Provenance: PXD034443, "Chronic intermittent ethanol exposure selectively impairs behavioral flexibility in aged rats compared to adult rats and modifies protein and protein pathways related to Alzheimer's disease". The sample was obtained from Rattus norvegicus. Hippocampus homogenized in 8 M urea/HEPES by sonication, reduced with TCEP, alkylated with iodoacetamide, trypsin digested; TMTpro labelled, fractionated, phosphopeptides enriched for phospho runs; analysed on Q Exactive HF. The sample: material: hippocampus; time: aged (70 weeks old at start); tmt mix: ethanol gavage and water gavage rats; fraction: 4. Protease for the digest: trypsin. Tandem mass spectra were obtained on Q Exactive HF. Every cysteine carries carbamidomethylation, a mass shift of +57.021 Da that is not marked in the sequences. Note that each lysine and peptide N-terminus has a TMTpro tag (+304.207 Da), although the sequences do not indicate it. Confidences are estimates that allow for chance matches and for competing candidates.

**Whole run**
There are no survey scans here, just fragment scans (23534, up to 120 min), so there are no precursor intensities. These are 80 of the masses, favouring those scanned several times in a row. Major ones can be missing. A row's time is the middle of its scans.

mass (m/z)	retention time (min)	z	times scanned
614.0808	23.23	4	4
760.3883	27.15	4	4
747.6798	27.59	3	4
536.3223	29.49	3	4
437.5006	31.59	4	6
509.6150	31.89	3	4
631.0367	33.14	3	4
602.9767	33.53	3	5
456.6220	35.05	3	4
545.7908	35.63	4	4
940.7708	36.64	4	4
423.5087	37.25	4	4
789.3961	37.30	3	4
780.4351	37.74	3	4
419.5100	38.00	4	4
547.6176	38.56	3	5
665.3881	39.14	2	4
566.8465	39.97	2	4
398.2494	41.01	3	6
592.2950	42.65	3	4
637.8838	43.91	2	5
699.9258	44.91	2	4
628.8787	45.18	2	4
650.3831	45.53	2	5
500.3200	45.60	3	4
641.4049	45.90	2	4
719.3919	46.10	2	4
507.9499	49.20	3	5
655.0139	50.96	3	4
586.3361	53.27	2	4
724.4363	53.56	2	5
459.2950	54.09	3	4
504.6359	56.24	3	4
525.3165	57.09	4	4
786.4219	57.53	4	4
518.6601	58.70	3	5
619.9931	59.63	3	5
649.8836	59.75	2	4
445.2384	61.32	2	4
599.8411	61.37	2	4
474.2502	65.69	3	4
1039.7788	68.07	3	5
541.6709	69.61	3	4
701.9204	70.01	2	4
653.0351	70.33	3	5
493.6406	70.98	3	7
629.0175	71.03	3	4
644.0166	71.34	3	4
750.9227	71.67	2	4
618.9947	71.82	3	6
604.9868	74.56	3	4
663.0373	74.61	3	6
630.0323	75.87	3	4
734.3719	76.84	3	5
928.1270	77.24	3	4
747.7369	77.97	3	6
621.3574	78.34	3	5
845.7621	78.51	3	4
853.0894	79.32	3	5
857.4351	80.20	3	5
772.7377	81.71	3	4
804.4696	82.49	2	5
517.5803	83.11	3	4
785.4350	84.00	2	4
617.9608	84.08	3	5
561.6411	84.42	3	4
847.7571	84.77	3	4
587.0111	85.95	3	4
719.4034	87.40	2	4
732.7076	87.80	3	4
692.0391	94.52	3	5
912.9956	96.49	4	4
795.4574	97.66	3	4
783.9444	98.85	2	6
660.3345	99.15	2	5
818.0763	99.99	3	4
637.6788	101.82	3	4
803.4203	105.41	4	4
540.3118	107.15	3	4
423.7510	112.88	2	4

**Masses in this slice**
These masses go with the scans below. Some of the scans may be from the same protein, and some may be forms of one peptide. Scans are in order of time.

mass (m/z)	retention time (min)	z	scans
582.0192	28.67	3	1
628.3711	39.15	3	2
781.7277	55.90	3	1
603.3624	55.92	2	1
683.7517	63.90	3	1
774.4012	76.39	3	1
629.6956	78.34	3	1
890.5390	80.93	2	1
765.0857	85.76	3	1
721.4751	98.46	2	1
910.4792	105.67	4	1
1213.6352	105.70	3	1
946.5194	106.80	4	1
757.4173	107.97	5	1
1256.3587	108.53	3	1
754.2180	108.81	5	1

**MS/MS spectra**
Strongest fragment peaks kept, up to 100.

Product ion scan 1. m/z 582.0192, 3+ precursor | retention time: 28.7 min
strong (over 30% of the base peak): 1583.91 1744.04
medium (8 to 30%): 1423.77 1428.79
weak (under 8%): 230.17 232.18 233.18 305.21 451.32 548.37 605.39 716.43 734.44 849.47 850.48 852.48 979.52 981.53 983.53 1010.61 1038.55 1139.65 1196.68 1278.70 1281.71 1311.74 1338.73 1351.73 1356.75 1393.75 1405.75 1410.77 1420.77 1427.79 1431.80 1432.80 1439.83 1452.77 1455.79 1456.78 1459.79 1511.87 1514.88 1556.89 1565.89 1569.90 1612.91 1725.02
Leading candidate: GTKDEGPK (fairly confident)
Source protein: G-protein coupled receptor 37-like 1 (Gpr37l1, Q9QYC5)
Ion assignments:
305.21 → tag ion
451.32 → y1
548.37 → y2
605.39 → y3
716.43 → y4-H2O
734.44 → y4
849.47 → y5
1010.61 → b4
1139.65 → b5
1196.68 → b6
1744.04 → prec

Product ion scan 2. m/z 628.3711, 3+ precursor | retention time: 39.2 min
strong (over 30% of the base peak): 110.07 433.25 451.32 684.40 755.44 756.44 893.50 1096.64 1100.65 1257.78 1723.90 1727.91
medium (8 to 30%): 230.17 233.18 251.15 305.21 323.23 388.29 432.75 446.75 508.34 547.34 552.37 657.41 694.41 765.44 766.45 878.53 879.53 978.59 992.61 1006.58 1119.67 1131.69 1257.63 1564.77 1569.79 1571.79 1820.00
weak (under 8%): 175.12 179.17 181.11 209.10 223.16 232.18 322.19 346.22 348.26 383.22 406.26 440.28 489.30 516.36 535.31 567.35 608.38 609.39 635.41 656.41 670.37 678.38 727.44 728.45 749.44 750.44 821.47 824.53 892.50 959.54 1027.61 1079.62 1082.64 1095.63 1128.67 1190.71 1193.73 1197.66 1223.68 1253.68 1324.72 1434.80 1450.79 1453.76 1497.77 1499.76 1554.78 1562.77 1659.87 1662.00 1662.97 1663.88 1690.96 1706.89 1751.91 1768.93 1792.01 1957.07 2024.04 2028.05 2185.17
Leading candidate: ELHAHLLAQDK (confident)
Source protein: Carnitine O-palmitoyltransferase 2, mitochondrial (Cpt2, P18886)
Ion assignments:
110.07 → imm(H)
305.21 → tag ion
322.19 → int. LHA
406.26 → a1
446.75 → b5++
451.32 → y1
547.34 → b2
656.41 → a3
684.40 → b3
694.41 → y3
727.44 → a4
755.44 → b4
765.44 → y4
878.53 → y5
892.50 → b5
1100.65 → b7-H2O
1128.67 → y7

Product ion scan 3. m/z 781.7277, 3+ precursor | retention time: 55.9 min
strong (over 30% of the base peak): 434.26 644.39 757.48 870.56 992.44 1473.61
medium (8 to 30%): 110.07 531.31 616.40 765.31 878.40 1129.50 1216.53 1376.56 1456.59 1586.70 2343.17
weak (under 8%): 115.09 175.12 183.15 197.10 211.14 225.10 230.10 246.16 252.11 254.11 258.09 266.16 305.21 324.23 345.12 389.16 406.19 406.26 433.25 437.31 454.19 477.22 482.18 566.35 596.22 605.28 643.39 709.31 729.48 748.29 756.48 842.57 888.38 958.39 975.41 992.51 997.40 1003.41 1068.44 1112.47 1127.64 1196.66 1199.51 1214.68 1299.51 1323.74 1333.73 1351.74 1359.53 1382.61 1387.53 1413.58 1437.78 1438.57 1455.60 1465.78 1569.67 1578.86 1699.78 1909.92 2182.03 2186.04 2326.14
Leading candidate: EPIILPCSHNLCQACAR (confident)
Source protein: E3 ubiquitin-protein ligase TRIM9 (Trim9, Q91ZY8)
Ion assignments:
110.07 → imm(H)
175.12 → y1
183.15 → int. PI-CO
197.10 → int. SH-CO
211.14 → int. PI
225.10 → int. SH
230.10 → int. PC-CO
246.16 → y2
252.11 → int. HN
258.09 → int. PC
305.21 → tag ion
324.23 → int. PII
345.12 → int. PCS
389.16 → y3-NH3
406.19 → y3
406.26 → a1
434.26 → b1
437.31 → int. PIIL
477.22 → y4
482.18 → int. PCSH
531.31 → b2
596.22 → int. PCSHN
605.28 → y5
616.40 → a3
644.39 → b3
709.31 → int. PCSHNL
729.48 → a4
748.29 → y6-NH3
757.48 → b4
765.31 → y6
842.57 → a5
870.56 → b5
878.40 → y7
975.41 → y8-NH3
992.44 → y8
1112.47 → y9-NH3
1127.64 → b7
1129.50 → y9
1196.66 → b8-H2O
1199.51 → y10-NH3
1214.68 → b8
1216.53 → y10
1323.74 → a9
1333.73 → b9-H2O
1351.74 → b9
1359.53 → y11-NH3
1376.56 → y11
1437.78 → a10
1455.60 → y12-H2O
1456.59 → y12-NH3
1465.78 → b10
1473.61 → y12
1569.67 → y13-NH3
1578.86 → b11
1586.70 → y13
1699.78 → y14
1909.92 → y16
2343.17 → prec

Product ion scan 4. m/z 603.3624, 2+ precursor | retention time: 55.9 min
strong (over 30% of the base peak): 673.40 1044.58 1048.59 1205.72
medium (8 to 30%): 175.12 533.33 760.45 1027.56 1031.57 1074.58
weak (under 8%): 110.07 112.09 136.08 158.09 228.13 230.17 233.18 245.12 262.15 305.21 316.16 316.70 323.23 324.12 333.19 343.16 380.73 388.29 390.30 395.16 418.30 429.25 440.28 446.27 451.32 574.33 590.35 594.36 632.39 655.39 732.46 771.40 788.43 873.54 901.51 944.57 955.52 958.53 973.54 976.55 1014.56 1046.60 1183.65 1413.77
Leading candidate: LDVQLASR (confident)
Source protein: COMM domain containing 2 (Predicted), isoform CRA_c (Commd2, A6JVG7)
Ion assignments:
112.09 → imm(R-NH3)
158.09 → y1-NH3
175.12 → y1
245.12 → y2-NH3
262.15 → y2
305.21 → tag ion
316.16 → y3-NH3
333.19 → y3
343.16 → int. DVQ
390.30 → a1
418.30 → b1
429.25 → y4-NH3
446.27 → y4
533.33 → b2
574.33 → y5
594.36 → prec-H2O++
632.39 → b3
655.39 → y6-H2O
673.40 → y6
732.46 → a4
760.45 → b4
771.40 → y7-NH3
788.43 → y7
873.54 → b5
944.57 → b6
1205.72 → prec

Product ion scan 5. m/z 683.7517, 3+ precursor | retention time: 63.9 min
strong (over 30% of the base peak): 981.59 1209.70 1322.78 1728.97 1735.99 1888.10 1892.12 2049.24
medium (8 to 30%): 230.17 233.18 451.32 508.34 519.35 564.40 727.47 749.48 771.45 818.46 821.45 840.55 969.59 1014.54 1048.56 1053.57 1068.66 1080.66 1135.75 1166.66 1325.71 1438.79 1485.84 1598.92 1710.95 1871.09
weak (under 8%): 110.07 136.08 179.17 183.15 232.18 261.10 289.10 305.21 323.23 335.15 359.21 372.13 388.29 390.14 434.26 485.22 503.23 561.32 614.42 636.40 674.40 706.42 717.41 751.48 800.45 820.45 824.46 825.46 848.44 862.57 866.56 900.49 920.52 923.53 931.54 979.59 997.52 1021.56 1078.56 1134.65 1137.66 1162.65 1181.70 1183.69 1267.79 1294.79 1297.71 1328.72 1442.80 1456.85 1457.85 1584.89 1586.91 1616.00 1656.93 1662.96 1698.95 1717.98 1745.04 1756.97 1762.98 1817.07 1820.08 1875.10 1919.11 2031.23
Leading candidate: EKDVELYLK (confident)
Source protein: TBC1 domain family, member 13 (Tbc1d13, A0ABK0LAM5)
Ion assignments:
136.08 → imm(Y)
305.21 → tag ion
434.26 → b1
451.32 → y1
564.40 → y2
727.47 → y3
840.55 → y4
866.56 → b2
969.59 → y5
981.59 → b3
1068.66 → y6
1080.66 → b4
1166.66 → y7-NH3
1181.70 → a5
1183.69 → y7
1209.70 → b5
1294.79 → a6
1322.78 → b6
1457.85 → a7
1485.84 → b7
1598.92 → b8
1616.00 → y8
2049.24 → prec

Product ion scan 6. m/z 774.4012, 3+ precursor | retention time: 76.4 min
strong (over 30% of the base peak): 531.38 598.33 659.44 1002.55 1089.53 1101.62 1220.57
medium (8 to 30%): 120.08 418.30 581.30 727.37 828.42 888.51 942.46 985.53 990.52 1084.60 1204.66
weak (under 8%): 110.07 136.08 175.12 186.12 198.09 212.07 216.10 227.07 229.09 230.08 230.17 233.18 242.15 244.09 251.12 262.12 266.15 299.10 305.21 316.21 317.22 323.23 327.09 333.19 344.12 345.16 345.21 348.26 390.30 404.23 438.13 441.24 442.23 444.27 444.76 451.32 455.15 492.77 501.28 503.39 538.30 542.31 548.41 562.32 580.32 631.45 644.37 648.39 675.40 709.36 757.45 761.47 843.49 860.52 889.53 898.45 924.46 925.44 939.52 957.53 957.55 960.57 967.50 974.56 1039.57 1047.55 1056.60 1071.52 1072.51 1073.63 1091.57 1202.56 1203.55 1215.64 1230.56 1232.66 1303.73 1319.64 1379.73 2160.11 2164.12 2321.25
Leading candidate: LLQDNNVMFNTEPPAGTR (confident)
Source protein: RBR-type E3 ubiquitin transferase (Rnf31, E9PU29)
Ion assignments:
120.08 → imm(F)
175.12 → y1
198.09 → int. NT-H2O
216.10 → int. NT
229.09 → int. NN
230.08 → int. DN
242.15 → int. LQ
244.09 → int. QD
262.12 → int. FN
266.15 → int. PPA
305.21 → tag ion
333.19 → y3
344.12 → int. DNN
345.16 → int. NVM
390.30 → a1
404.23 → y4
418.30 → b1
501.28 → y5
503.39 → a2
531.38 → b2
580.32 → y6-H2O
581.30 → y6-NH3
598.33 → y6
631.45 → a3
659.44 → b3
709.36 → y7-H2O
727.37 → y7
828.42 → y8
860.52 → a5
888.51 → b5
924.46 → y9-H2O
925.44 → y9-NH3
942.46 → y9
974.56 → a6
985.53 → b6-NH3
1002.55 → b6
1071.52 → y10-H2O
1072.51 → y10-NH3
1073.63 → a7
1084.60 → b7-NH3
1089.53 → y10
1101.62 → b7
1202.56 → y11-H2O
1203.55 → y11-NH3
1215.64 → b8-NH3
1220.57 → y11
1232.66 → b8
1319.64 → y12
1379.73 → b9

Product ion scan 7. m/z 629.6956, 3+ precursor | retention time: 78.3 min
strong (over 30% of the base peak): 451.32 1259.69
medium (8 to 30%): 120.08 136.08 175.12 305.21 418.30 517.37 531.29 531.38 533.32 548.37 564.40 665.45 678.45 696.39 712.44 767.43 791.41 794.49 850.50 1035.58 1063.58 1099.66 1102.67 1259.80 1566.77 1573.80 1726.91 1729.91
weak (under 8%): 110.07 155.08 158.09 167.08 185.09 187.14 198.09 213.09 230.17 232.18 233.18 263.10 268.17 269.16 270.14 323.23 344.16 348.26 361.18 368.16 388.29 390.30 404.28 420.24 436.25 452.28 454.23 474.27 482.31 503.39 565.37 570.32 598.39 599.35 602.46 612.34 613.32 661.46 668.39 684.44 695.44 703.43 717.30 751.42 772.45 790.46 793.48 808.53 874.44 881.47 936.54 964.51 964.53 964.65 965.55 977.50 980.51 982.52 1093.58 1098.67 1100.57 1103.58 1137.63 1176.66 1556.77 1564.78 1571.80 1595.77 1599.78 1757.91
Leading candidate: LIFDGNEETLK (confident)
Source protein: Carnitine O-palmitoyltransferase 2, mitochondrial (Cpt2, P18886)
Ion assignments:
120.08 → imm(F)
305.21 → tag ion
390.30 → a1
418.30 → b1
451.32 → y1
503.39 → a2
531.38 → b2
564.40 → y2
665.45 → y3
678.45 → b3
793.48 → b4
850.50 → b5
936.54 → a6
964.53 → b6
1093.58 → b7

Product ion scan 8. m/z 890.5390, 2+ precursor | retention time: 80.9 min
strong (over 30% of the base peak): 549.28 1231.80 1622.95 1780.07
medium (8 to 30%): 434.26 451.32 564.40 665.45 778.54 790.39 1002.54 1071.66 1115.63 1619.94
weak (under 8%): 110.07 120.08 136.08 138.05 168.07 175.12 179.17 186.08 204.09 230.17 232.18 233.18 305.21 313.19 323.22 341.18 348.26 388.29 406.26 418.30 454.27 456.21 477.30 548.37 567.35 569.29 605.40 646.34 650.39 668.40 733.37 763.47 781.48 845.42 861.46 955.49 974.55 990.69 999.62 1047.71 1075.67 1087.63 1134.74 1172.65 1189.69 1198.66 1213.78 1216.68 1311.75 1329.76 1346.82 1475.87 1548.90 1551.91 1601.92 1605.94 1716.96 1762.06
Leading candidate: EDPSGVILTLK (confident)
Source protein: Connector enhancer of kinase suppressor of ras 2 (Cnksr2, Q9Z1T4)
Ion assignments:
305.21 → tag ion
341.18 → int. PSGV
406.26 → a1
434.26 → b1
451.32 → y1
454.27 → int. PSGVI
549.28 → b2
564.40 → y2
567.35 → int. PSGVIL
646.34 → b3
665.45 → y3
733.37 → b4
778.54 → y4
790.39 → b5
974.55 → a7
990.69 → y6
1002.54 → b7
1047.71 → y7
1087.63 → a8
1115.63 → b8
1134.74 → y8
1198.66 → b9-H2O
1213.78 → y9-H2O
1216.68 → b9
1231.80 → y9
1311.75 → b10-H2O
1329.76 → b10
1346.82 → y10
1780.07 → prec

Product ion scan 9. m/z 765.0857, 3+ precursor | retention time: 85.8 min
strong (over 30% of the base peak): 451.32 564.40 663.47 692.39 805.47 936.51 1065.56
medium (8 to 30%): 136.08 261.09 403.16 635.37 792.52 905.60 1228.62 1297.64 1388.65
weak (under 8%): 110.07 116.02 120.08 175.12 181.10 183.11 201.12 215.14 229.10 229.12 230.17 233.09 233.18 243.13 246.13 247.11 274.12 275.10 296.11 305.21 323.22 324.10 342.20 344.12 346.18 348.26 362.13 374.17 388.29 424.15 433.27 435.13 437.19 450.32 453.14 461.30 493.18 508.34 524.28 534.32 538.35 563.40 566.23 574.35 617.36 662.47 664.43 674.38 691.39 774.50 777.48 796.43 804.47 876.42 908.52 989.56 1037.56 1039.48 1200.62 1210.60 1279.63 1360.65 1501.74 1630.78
Leading candidate: QTTGLMEYCLEVIK (confident)
Source protein: E3 ubiquitin-protein ligase TRIM9 (Trim9, Q91ZY8)
Ion assignments:
136.08 → imm(Y)
201.12 → int. EV-CO
215.14 → int. LE-CO
229.12 → int. EV
233.09 → int. ME-CO
243.13 → int. LE
246.13 → int. CL-CO
261.09 → int. ME
274.12 → int. CL
296.11 → int. YC-CO
305.21 → tag ion
324.10 → int. YC
342.20 → int. LEV
403.16 → int. CLE
424.15 → int. MEY
433.27 → b1
435.13 → int. EYC-H2O
437.19 → int. YCL
451.32 → y1
453.14 → int. EYC
534.32 → b2
564.40 → y2
566.23 → int. EYCL
617.36 → b3-H2O
635.37 → b3
663.47 → y3
674.38 → b4-H2O
692.39 → b4
774.50 → y4-H2O
777.48 → a5
792.52 → y4
805.47 → b5
905.60 → y5
908.52 → a6
936.51 → b6
1037.56 → a7
1065.56 → b7
1200.62 → a8
1210.60 → b8-H2O
1228.62 → b8
1360.65 → a9
1388.65 → b9
1501.74 → b10
1630.78 → b11

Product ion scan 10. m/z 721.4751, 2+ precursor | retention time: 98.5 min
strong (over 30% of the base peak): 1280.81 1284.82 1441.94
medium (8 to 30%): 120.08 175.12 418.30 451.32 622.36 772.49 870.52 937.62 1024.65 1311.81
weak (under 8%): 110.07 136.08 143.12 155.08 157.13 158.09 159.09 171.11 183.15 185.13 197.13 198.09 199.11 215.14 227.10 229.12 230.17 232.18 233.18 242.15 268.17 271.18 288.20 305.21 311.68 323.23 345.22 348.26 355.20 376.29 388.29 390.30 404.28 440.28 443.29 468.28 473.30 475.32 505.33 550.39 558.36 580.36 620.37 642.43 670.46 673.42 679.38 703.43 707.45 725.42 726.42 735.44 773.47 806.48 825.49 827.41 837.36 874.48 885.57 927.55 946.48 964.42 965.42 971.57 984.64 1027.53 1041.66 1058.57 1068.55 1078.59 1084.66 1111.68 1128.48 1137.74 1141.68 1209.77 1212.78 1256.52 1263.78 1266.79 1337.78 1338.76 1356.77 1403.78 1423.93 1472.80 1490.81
Leading candidate: LSPAVIVGLLR (confident)
Source protein: D-3-phosphoglycerate dehydrogenase (Phgdh, O08651)
Ion assignments:
158.09 → y1-NH3
175.12 → y1
271.18 → y2-NH3
288.20 → y2
305.21 → tag ion
390.30 → a1
418.30 → b1
505.33 → b2
670.46 → y6
673.42 → b4
772.49 → b5
885.57 → b6
937.62 → y9
984.64 → b7
1024.65 → y10
1041.66 → b8
1441.94 → prec

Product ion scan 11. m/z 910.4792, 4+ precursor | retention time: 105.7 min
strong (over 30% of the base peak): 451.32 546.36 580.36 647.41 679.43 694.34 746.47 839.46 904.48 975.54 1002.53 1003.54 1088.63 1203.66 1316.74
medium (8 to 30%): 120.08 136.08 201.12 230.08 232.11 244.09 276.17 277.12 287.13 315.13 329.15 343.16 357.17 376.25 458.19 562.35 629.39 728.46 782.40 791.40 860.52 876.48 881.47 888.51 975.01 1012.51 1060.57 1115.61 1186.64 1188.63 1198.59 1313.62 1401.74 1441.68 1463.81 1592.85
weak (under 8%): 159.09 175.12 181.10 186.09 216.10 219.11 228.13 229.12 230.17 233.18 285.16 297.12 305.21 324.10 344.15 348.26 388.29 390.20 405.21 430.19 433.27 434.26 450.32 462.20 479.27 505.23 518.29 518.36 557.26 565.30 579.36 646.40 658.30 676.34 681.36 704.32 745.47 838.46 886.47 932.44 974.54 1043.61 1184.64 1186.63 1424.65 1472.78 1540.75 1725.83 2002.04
Leading candidate: AGLTVNDIDIFEINEAFASQALYCVEK (confident)
Source protein: 3-ketoacyl-CoA thiolase A, peroxisomal (Acaa1a, P21775) (or a close relative)
Ion assignments:
120.08 → imm(F)
136.08 → imm(Y)
201.12 → int. TV
216.10 → int. SQ
219.11 → int. AF
228.13 → int. IN
229.12 → int. DI
230.08 → int. ND
244.09 → int. NE
277.12 → int. FE
287.13 → int. ASQ
297.12 → int. NEA-H2O
305.21 → tag ion
315.13 → int. NEA
324.10 → int. YC
329.15 → int. VND
343.16 → int. NDI
344.15 → int. DID
348.26 → a1
376.25 → b1
390.20 → int. IFE
430.19 → int. TVND
433.27 → b2
451.32 → y1
458.19 → int. NDID
462.20 → int. NEAF
505.23 → int. DIFE
518.36 → a3
546.36 → b3
562.35 → y2-H2O
580.36 → y2
629.39 → b4-H2O
647.41 → b4
679.43 → y3
728.46 → b5-H2O
746.47 → b5
839.46 → y4
860.52 → b6
975.54 → b7
1002.53 → y5
1088.63 → b8
1115.61 → y6
1186.63 → b9-NH3
1186.64 → y7
1203.66 → b9
1316.74 → b10
1401.74 → y9
1463.81 → b11
1472.78 → y10
1592.85 → b12
2002.04 → b16-H2O

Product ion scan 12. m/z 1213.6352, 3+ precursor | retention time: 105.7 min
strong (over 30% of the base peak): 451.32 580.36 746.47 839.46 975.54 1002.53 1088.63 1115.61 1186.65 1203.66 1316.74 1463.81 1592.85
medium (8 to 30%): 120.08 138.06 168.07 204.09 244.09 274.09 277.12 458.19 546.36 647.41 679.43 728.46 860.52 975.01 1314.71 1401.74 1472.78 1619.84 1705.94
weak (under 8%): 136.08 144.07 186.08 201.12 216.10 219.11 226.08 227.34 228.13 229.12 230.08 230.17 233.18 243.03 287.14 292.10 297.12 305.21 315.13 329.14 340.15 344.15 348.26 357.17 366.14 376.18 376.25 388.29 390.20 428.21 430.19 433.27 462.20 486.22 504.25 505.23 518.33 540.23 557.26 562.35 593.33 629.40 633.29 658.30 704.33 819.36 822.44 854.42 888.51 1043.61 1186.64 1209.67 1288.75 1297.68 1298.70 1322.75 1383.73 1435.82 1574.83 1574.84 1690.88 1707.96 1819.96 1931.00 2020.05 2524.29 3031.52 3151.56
The same neutral mass as scan 11, in a different charge state and at about the same time. Recurring here: scan 11's y2, y3, y4, y5, y6, y7, y9 and y10.
Leading candidate: AGLTVNDIDIFEINEAFASQALYCVEK (confident)
Source protein: 3-ketoacyl-CoA thiolase A, peroxisomal (Acaa1a, P21775) (or a close relative)
Ion assignments:
120.08 → imm(F)
136.08 → imm(Y)
201.12 → int. TV
216.10 → int. SQ
219.11 → int. AF
226.08 → int. NE-H2O
228.13 → int. IN
229.12 → int. DI
230.08 → int. ND
244.09 → int. NE
277.12 → int. FE
287.14 → int. ASQ
297.12 → int. NEA-H2O
305.21 → tag ion
315.13 → int. NEA
329.14 → int. VND
344.15 → int. DID
348.26 → a1
357.17 → int. EIN
376.18 → int. DIF
376.25 → b1
390.20 → int. IFE
428.21 → int. INEA
430.19 → int. TVND
433.27 → b2
451.32 → y1
458.19 → int. NDID
462.20 → int. NEAF
486.22 → int. EINE
504.25 → int. FEIN
505.23 → int. DIFE
546.36 → b3
562.35 → y2-H2O
580.36 → y2
629.40 → b4-H2O
647.41 → b4
679.43 → y3
728.46 → b5-H2O
746.47 → b5
839.46 → y4
860.52 → b6
975.54 → b7
1002.53 → y5
1088.63 → b8
1115.61 → y6
1186.64 → b9-NH3
1186.65 → y7
1203.66 → b9
1288.75 → a10
1297.68 → y8-NH3
1314.71 → y8
1316.74 → b10
1383.73 → y9-H2O
1401.74 → y9
1435.82 → a11
1463.81 → b11
1472.78 → y10
1574.84 → b12-H2O
1592.85 → b12
1619.84 → y11
1690.88 → y12
1705.94 → b13
1819.96 → b14
1931.00 → b15-H2O
2020.05 → b16
2524.29 → b21

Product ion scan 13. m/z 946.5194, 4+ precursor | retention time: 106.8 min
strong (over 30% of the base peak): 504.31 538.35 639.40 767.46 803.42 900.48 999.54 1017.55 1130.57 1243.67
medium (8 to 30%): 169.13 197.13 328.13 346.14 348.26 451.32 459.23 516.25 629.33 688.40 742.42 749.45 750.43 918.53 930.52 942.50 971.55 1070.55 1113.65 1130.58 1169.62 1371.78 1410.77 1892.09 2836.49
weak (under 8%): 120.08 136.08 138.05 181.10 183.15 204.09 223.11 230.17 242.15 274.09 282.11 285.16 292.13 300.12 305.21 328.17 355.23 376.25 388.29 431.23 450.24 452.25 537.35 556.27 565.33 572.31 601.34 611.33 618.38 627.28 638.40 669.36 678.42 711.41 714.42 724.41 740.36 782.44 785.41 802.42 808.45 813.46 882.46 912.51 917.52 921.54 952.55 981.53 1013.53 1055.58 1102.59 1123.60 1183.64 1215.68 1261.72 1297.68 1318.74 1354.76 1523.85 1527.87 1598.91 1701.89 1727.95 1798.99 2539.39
Leading candidate: AQPSDPVMLPTM(+15.99)IGLLAEAGVQLLSYQTSK (confident)
Source protein: D-3-phosphoglycerate dehydrogenase (Phgdh, O08651)
Ion assignments:
136.08 → imm(Y)
169.13 → int. PV-CO
197.13 → int. PV
242.15 → int. QL
282.11 → int. PSD-H2O
285.16 → int. GVQ
292.13 → int. YQ
300.12 → int. PSD
305.21 → tag ion
328.13 → int. PTM(+15.99)-H2O
328.17 → int. PVM
346.14 → int. PTM(+15.99)
348.26 → a1
355.23 → int. QLL
376.25 → b1
431.23 → int. M(+15.99)IGL
451.32 → y1
459.23 → int. LPTM(+15.99)
504.31 → b2
516.25 → int. PTM(+15.99)IG
538.35 → y2
627.28 → int. PSDPVM
629.33 → int. PTM(+15.99)IGL
639.40 → y3
688.40 → b4
749.45 → y4-H2O
750.43 → y4-NH3
767.46 → y4
785.41 → b5-H2O
803.42 → b5
882.46 → b6-H2O
900.48 → b6
912.51 → y5-H2O
930.52 → y5
971.55 → a7
981.53 → b7-H2O
999.54 → b7
1017.55 → y6
1102.59 → a8
1130.58 → b8
1215.68 → a9
1243.67 → b9
1318.74 → y22-NH3++
1354.76 → y9-NH3
1371.78 → y9
1527.87 → y11
1598.91 → y12
1701.89 → b13
1727.95 → y13
1798.99 → y14

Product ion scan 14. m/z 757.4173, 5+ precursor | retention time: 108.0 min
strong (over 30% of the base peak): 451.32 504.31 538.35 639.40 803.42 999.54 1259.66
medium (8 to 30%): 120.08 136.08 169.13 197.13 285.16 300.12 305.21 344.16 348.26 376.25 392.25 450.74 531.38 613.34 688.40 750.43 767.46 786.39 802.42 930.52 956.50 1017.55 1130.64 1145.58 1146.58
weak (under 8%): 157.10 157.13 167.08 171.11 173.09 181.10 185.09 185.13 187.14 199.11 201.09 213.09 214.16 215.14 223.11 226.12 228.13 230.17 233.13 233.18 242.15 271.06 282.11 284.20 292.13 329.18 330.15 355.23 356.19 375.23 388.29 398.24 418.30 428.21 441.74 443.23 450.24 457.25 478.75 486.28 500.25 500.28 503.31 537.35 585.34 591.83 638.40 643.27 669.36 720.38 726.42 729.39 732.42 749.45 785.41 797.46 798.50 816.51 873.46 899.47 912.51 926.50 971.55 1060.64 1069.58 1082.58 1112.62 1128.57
Same neutral mass as scan 13, at another charge. A modification may sit on another residue here, which would move the fragments between the two sites. Recurring here: scan 13's b5, b7, y1, y2, y3, y4, y5 and y6.
Leading candidate: AQPSDPVM(+15.99)LPTMIGLLAEAGVQLLSYQTSK (fairly confident)
Source protein: D-3-phosphoglycerate dehydrogenase (Phgdh, O08651)
Ion assignments:
136.08 → imm(Y)
157.10 → int. GV
157.13 → int. LA-CO
167.08 → int. PS-H2O
169.13 → int. PV-CO
171.11 → int. IG
173.09 → int. AE-CO
181.10 → int. PT-H2O
185.09 → int. PS
185.13 → int. LA
197.13 → int. PV
199.11 → int. PT
201.09 → int. AE
213.09 → int. DP
214.16 → int. QL-CO
226.12 → int. QP
228.13 → int. VQ
242.15 → int. QL
282.11 → int. PSD-H2O
284.20 → int. IGL
285.16 → int. GVQ
292.13 → int. YQ
300.12 → int. PSD
305.21 → tag ion
330.15 → int. PTM
344.16 → int. PVM(+15.99)
348.26 → a1
355.23 → int. QLL
356.19 → int. AGVQ
375.23 → y4-H2O++
376.25 → b1
398.24 → int. GVQL
443.23 → int. LPTM
451.32 → y1
457.25 → y5-NH3++
500.25 → int. PTMIG
500.28 → y6-H2O++
504.31 → b2
538.35 → y2
613.34 → int. PTMIGL
639.40 → y3
643.27 → int. PSDPVM(+15.99)
688.40 → b4
749.45 → y4-H2O
750.43 → y4-NH3
767.46 → y4
785.41 → b5-H2O
786.39 → b5-NH3
803.42 → b5
912.51 → y5-H2O
930.52 → y5
971.55 → a7
999.54 → b7
1017.55 → y6
1082.58 → b8-CH4SO
1112.62 → y7-H2O
1128.57 → b8-H2O
1130.64 → y7
1146.58 → b8
1259.66 → b9

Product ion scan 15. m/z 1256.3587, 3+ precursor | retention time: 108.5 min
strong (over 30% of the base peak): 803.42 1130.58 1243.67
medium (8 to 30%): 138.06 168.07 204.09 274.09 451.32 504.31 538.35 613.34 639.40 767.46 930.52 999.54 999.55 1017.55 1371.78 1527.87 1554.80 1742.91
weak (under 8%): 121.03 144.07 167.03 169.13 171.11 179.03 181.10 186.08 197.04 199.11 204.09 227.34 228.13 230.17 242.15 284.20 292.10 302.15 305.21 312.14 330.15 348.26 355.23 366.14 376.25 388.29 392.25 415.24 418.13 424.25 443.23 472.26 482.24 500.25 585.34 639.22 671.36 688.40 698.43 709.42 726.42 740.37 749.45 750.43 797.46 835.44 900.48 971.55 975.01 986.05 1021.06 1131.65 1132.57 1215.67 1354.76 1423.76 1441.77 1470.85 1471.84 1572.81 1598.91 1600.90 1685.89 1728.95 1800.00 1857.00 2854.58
Compared with scan 13, this peptide measures about 15.99 Da lighter. Recurring here: that scan's y2, y3, y4, y5, y6, y9, y11 and y12. Shifted by that mass: that scan's b13 to 1685.89.
Leading candidate: AQPSDPVMLPTMIGLLAEAGVQLLSYQTSK (confident)
Source protein: D-3-phosphoglycerate dehydrogenase (Phgdh, O08651)
Ion assignments:
171.11 → int. IG
181.10 → int. PT-H2O
199.11 → int. PT
228.13 → int. VQ
242.15 → int. QL
284.20 → int. IGL
302.15 → int. MIG
305.21 → tag ion
312.14 → int. PTM-H2O
330.15 → int. PTM
348.26 → a1
355.23 → int. QLL
376.25 → b1
415.24 → int. MIGL
443.23 → int. MLPT
451.32 → y1
504.31 → b2
538.35 → y2
613.34 → int. PTMIGL
639.40 → y3
671.36 → b4-NH3
688.40 → b4
749.45 → y4-H2O
750.43 → y4-NH3
767.46 → y4
803.42 → b5
900.48 → b6
930.52 → y5
971.55 → a7
999.54 → b7
1017.55 → y6
1130.58 → b8
1215.67 → a9
1243.67 → b9
1354.76 → y9-NH3
1371.78 → y9
1423.76 → b11-H2O
1441.77 → b11
1470.85 → y10
1471.84 → y10 isotope
1527.87 → y11
1554.80 → b12-H2O
1572.81 → b12
1598.91 → y12
1685.89 → b13
1742.91 → b14

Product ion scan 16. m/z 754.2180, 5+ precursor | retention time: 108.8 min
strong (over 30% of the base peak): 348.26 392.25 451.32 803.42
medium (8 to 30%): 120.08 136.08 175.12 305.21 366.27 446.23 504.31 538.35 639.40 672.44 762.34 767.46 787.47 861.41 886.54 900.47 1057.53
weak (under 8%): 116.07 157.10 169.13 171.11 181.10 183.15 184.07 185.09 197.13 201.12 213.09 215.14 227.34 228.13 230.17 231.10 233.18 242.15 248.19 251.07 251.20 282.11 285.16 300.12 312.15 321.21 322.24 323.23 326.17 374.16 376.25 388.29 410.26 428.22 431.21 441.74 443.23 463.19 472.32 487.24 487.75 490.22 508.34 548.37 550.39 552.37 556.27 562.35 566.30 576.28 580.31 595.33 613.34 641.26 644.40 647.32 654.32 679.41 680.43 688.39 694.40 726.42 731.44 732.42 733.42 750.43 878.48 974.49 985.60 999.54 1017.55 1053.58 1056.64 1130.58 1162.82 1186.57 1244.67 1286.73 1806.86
Same neutral mass as scan 15, in a different charge state and at about the same time. Recurring here: that scan's b6, b7, b8, y1, y2, y3, y4 and y6.
Leading candidate: AQPSDPVMLPTMIGLLAEAGVQLLSYQTSK (fairly confident)
Source protein: D-3-phosphoglycerate dehydrogenase (Phgdh, O08651)
Ion assignments:
136.08 → imm(Y)
228.13 → int. AGV
282.11 → int. PSD-H2O
285.16 → int. GVQ
300.12 → int. PSD
305.21 → tag ion
312.15 → int. DPV
348.26 → a1
376.25 → b1
443.23 → int. MLPT
451.32 → y1
504.31 → b2
538.35 → y2
613.34 → int. PTMIGL
639.40 → y3
688.39 → b4
750.43 → y4-NH3
767.46 → y4
803.42 → b5
900.47 → b6
999.54 → b7
1017.55 → y6
1130.58 → b8

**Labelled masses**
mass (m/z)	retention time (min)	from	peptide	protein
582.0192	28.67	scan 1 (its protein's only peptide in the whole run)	GTKDEGPK	Gpr37l1 (rests on one peptide)
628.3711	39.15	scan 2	ELHAHLLAQDK	Cpt2
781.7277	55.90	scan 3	EPIILPCSHNLCQACAR	Trim9
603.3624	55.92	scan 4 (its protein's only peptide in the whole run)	LDVQLASR	Commd2 (rests on one peptide)
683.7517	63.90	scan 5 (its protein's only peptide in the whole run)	EKDVELYLK	Tbc1d13 (rests on one peptide)
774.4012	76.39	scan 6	LLQDNNVMFNTEPPAGTR	Rnf31
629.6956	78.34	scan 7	LIFDGNEETLK	Cpt2
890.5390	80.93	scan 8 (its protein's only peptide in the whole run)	EDPSGVILTLK	Cnksr2 (rests on one peptide)
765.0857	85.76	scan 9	QTTGLMEYCLEVIK	Trim9
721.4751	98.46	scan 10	LSPAVIVGLLR	Phgdh
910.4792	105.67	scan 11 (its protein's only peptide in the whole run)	AGLTVNDIDIFEINEAFASQALYCVEK	Acaa1a (or a close relative) (rests on one peptide)
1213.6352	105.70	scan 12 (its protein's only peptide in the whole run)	AGLTVNDIDIFEINEAFASQALYCVEK	Acaa1a (or a close relative) (rests on one peptide)
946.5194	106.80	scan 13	AQPSDPVMLPTM(+15.99)IGLLAEAGVQLLSYQTSK	Phgdh
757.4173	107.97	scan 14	AQPSDPVM(+15.99)LPTMIGLLAEAGVQLLSYQTSK	Phgdh
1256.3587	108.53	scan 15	AQPSDPVMLPTMIGLLAEAGVQLLSYQTSK	Phgdh
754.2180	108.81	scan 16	AQPSDPVMLPTMIGLLAEAGVQLLSYQTSK	Phgdh

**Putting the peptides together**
- Scans 2 and 7: 2 peptides of Carnitine O-palmitoyltransferase 2, mitochondrial (Cpt2, P18886). These scans cover residues 94-104 and 306-316 of its 658 residues.
- Scans 3 and 9: 2 peptides of E3 ubiquitin-protein ligase TRIM9 (Trim9, Q91ZY8). These scans cover residues 19-35 and 362-375 of its 710 residues.
- Scans 10, 13, 14, 15 and 16: 2 peptides of D-3-phosphoglycerate dehydrogenase (Phgdh, O08651). These scans cover residues 370-380 and 470-499 of its 533 residues.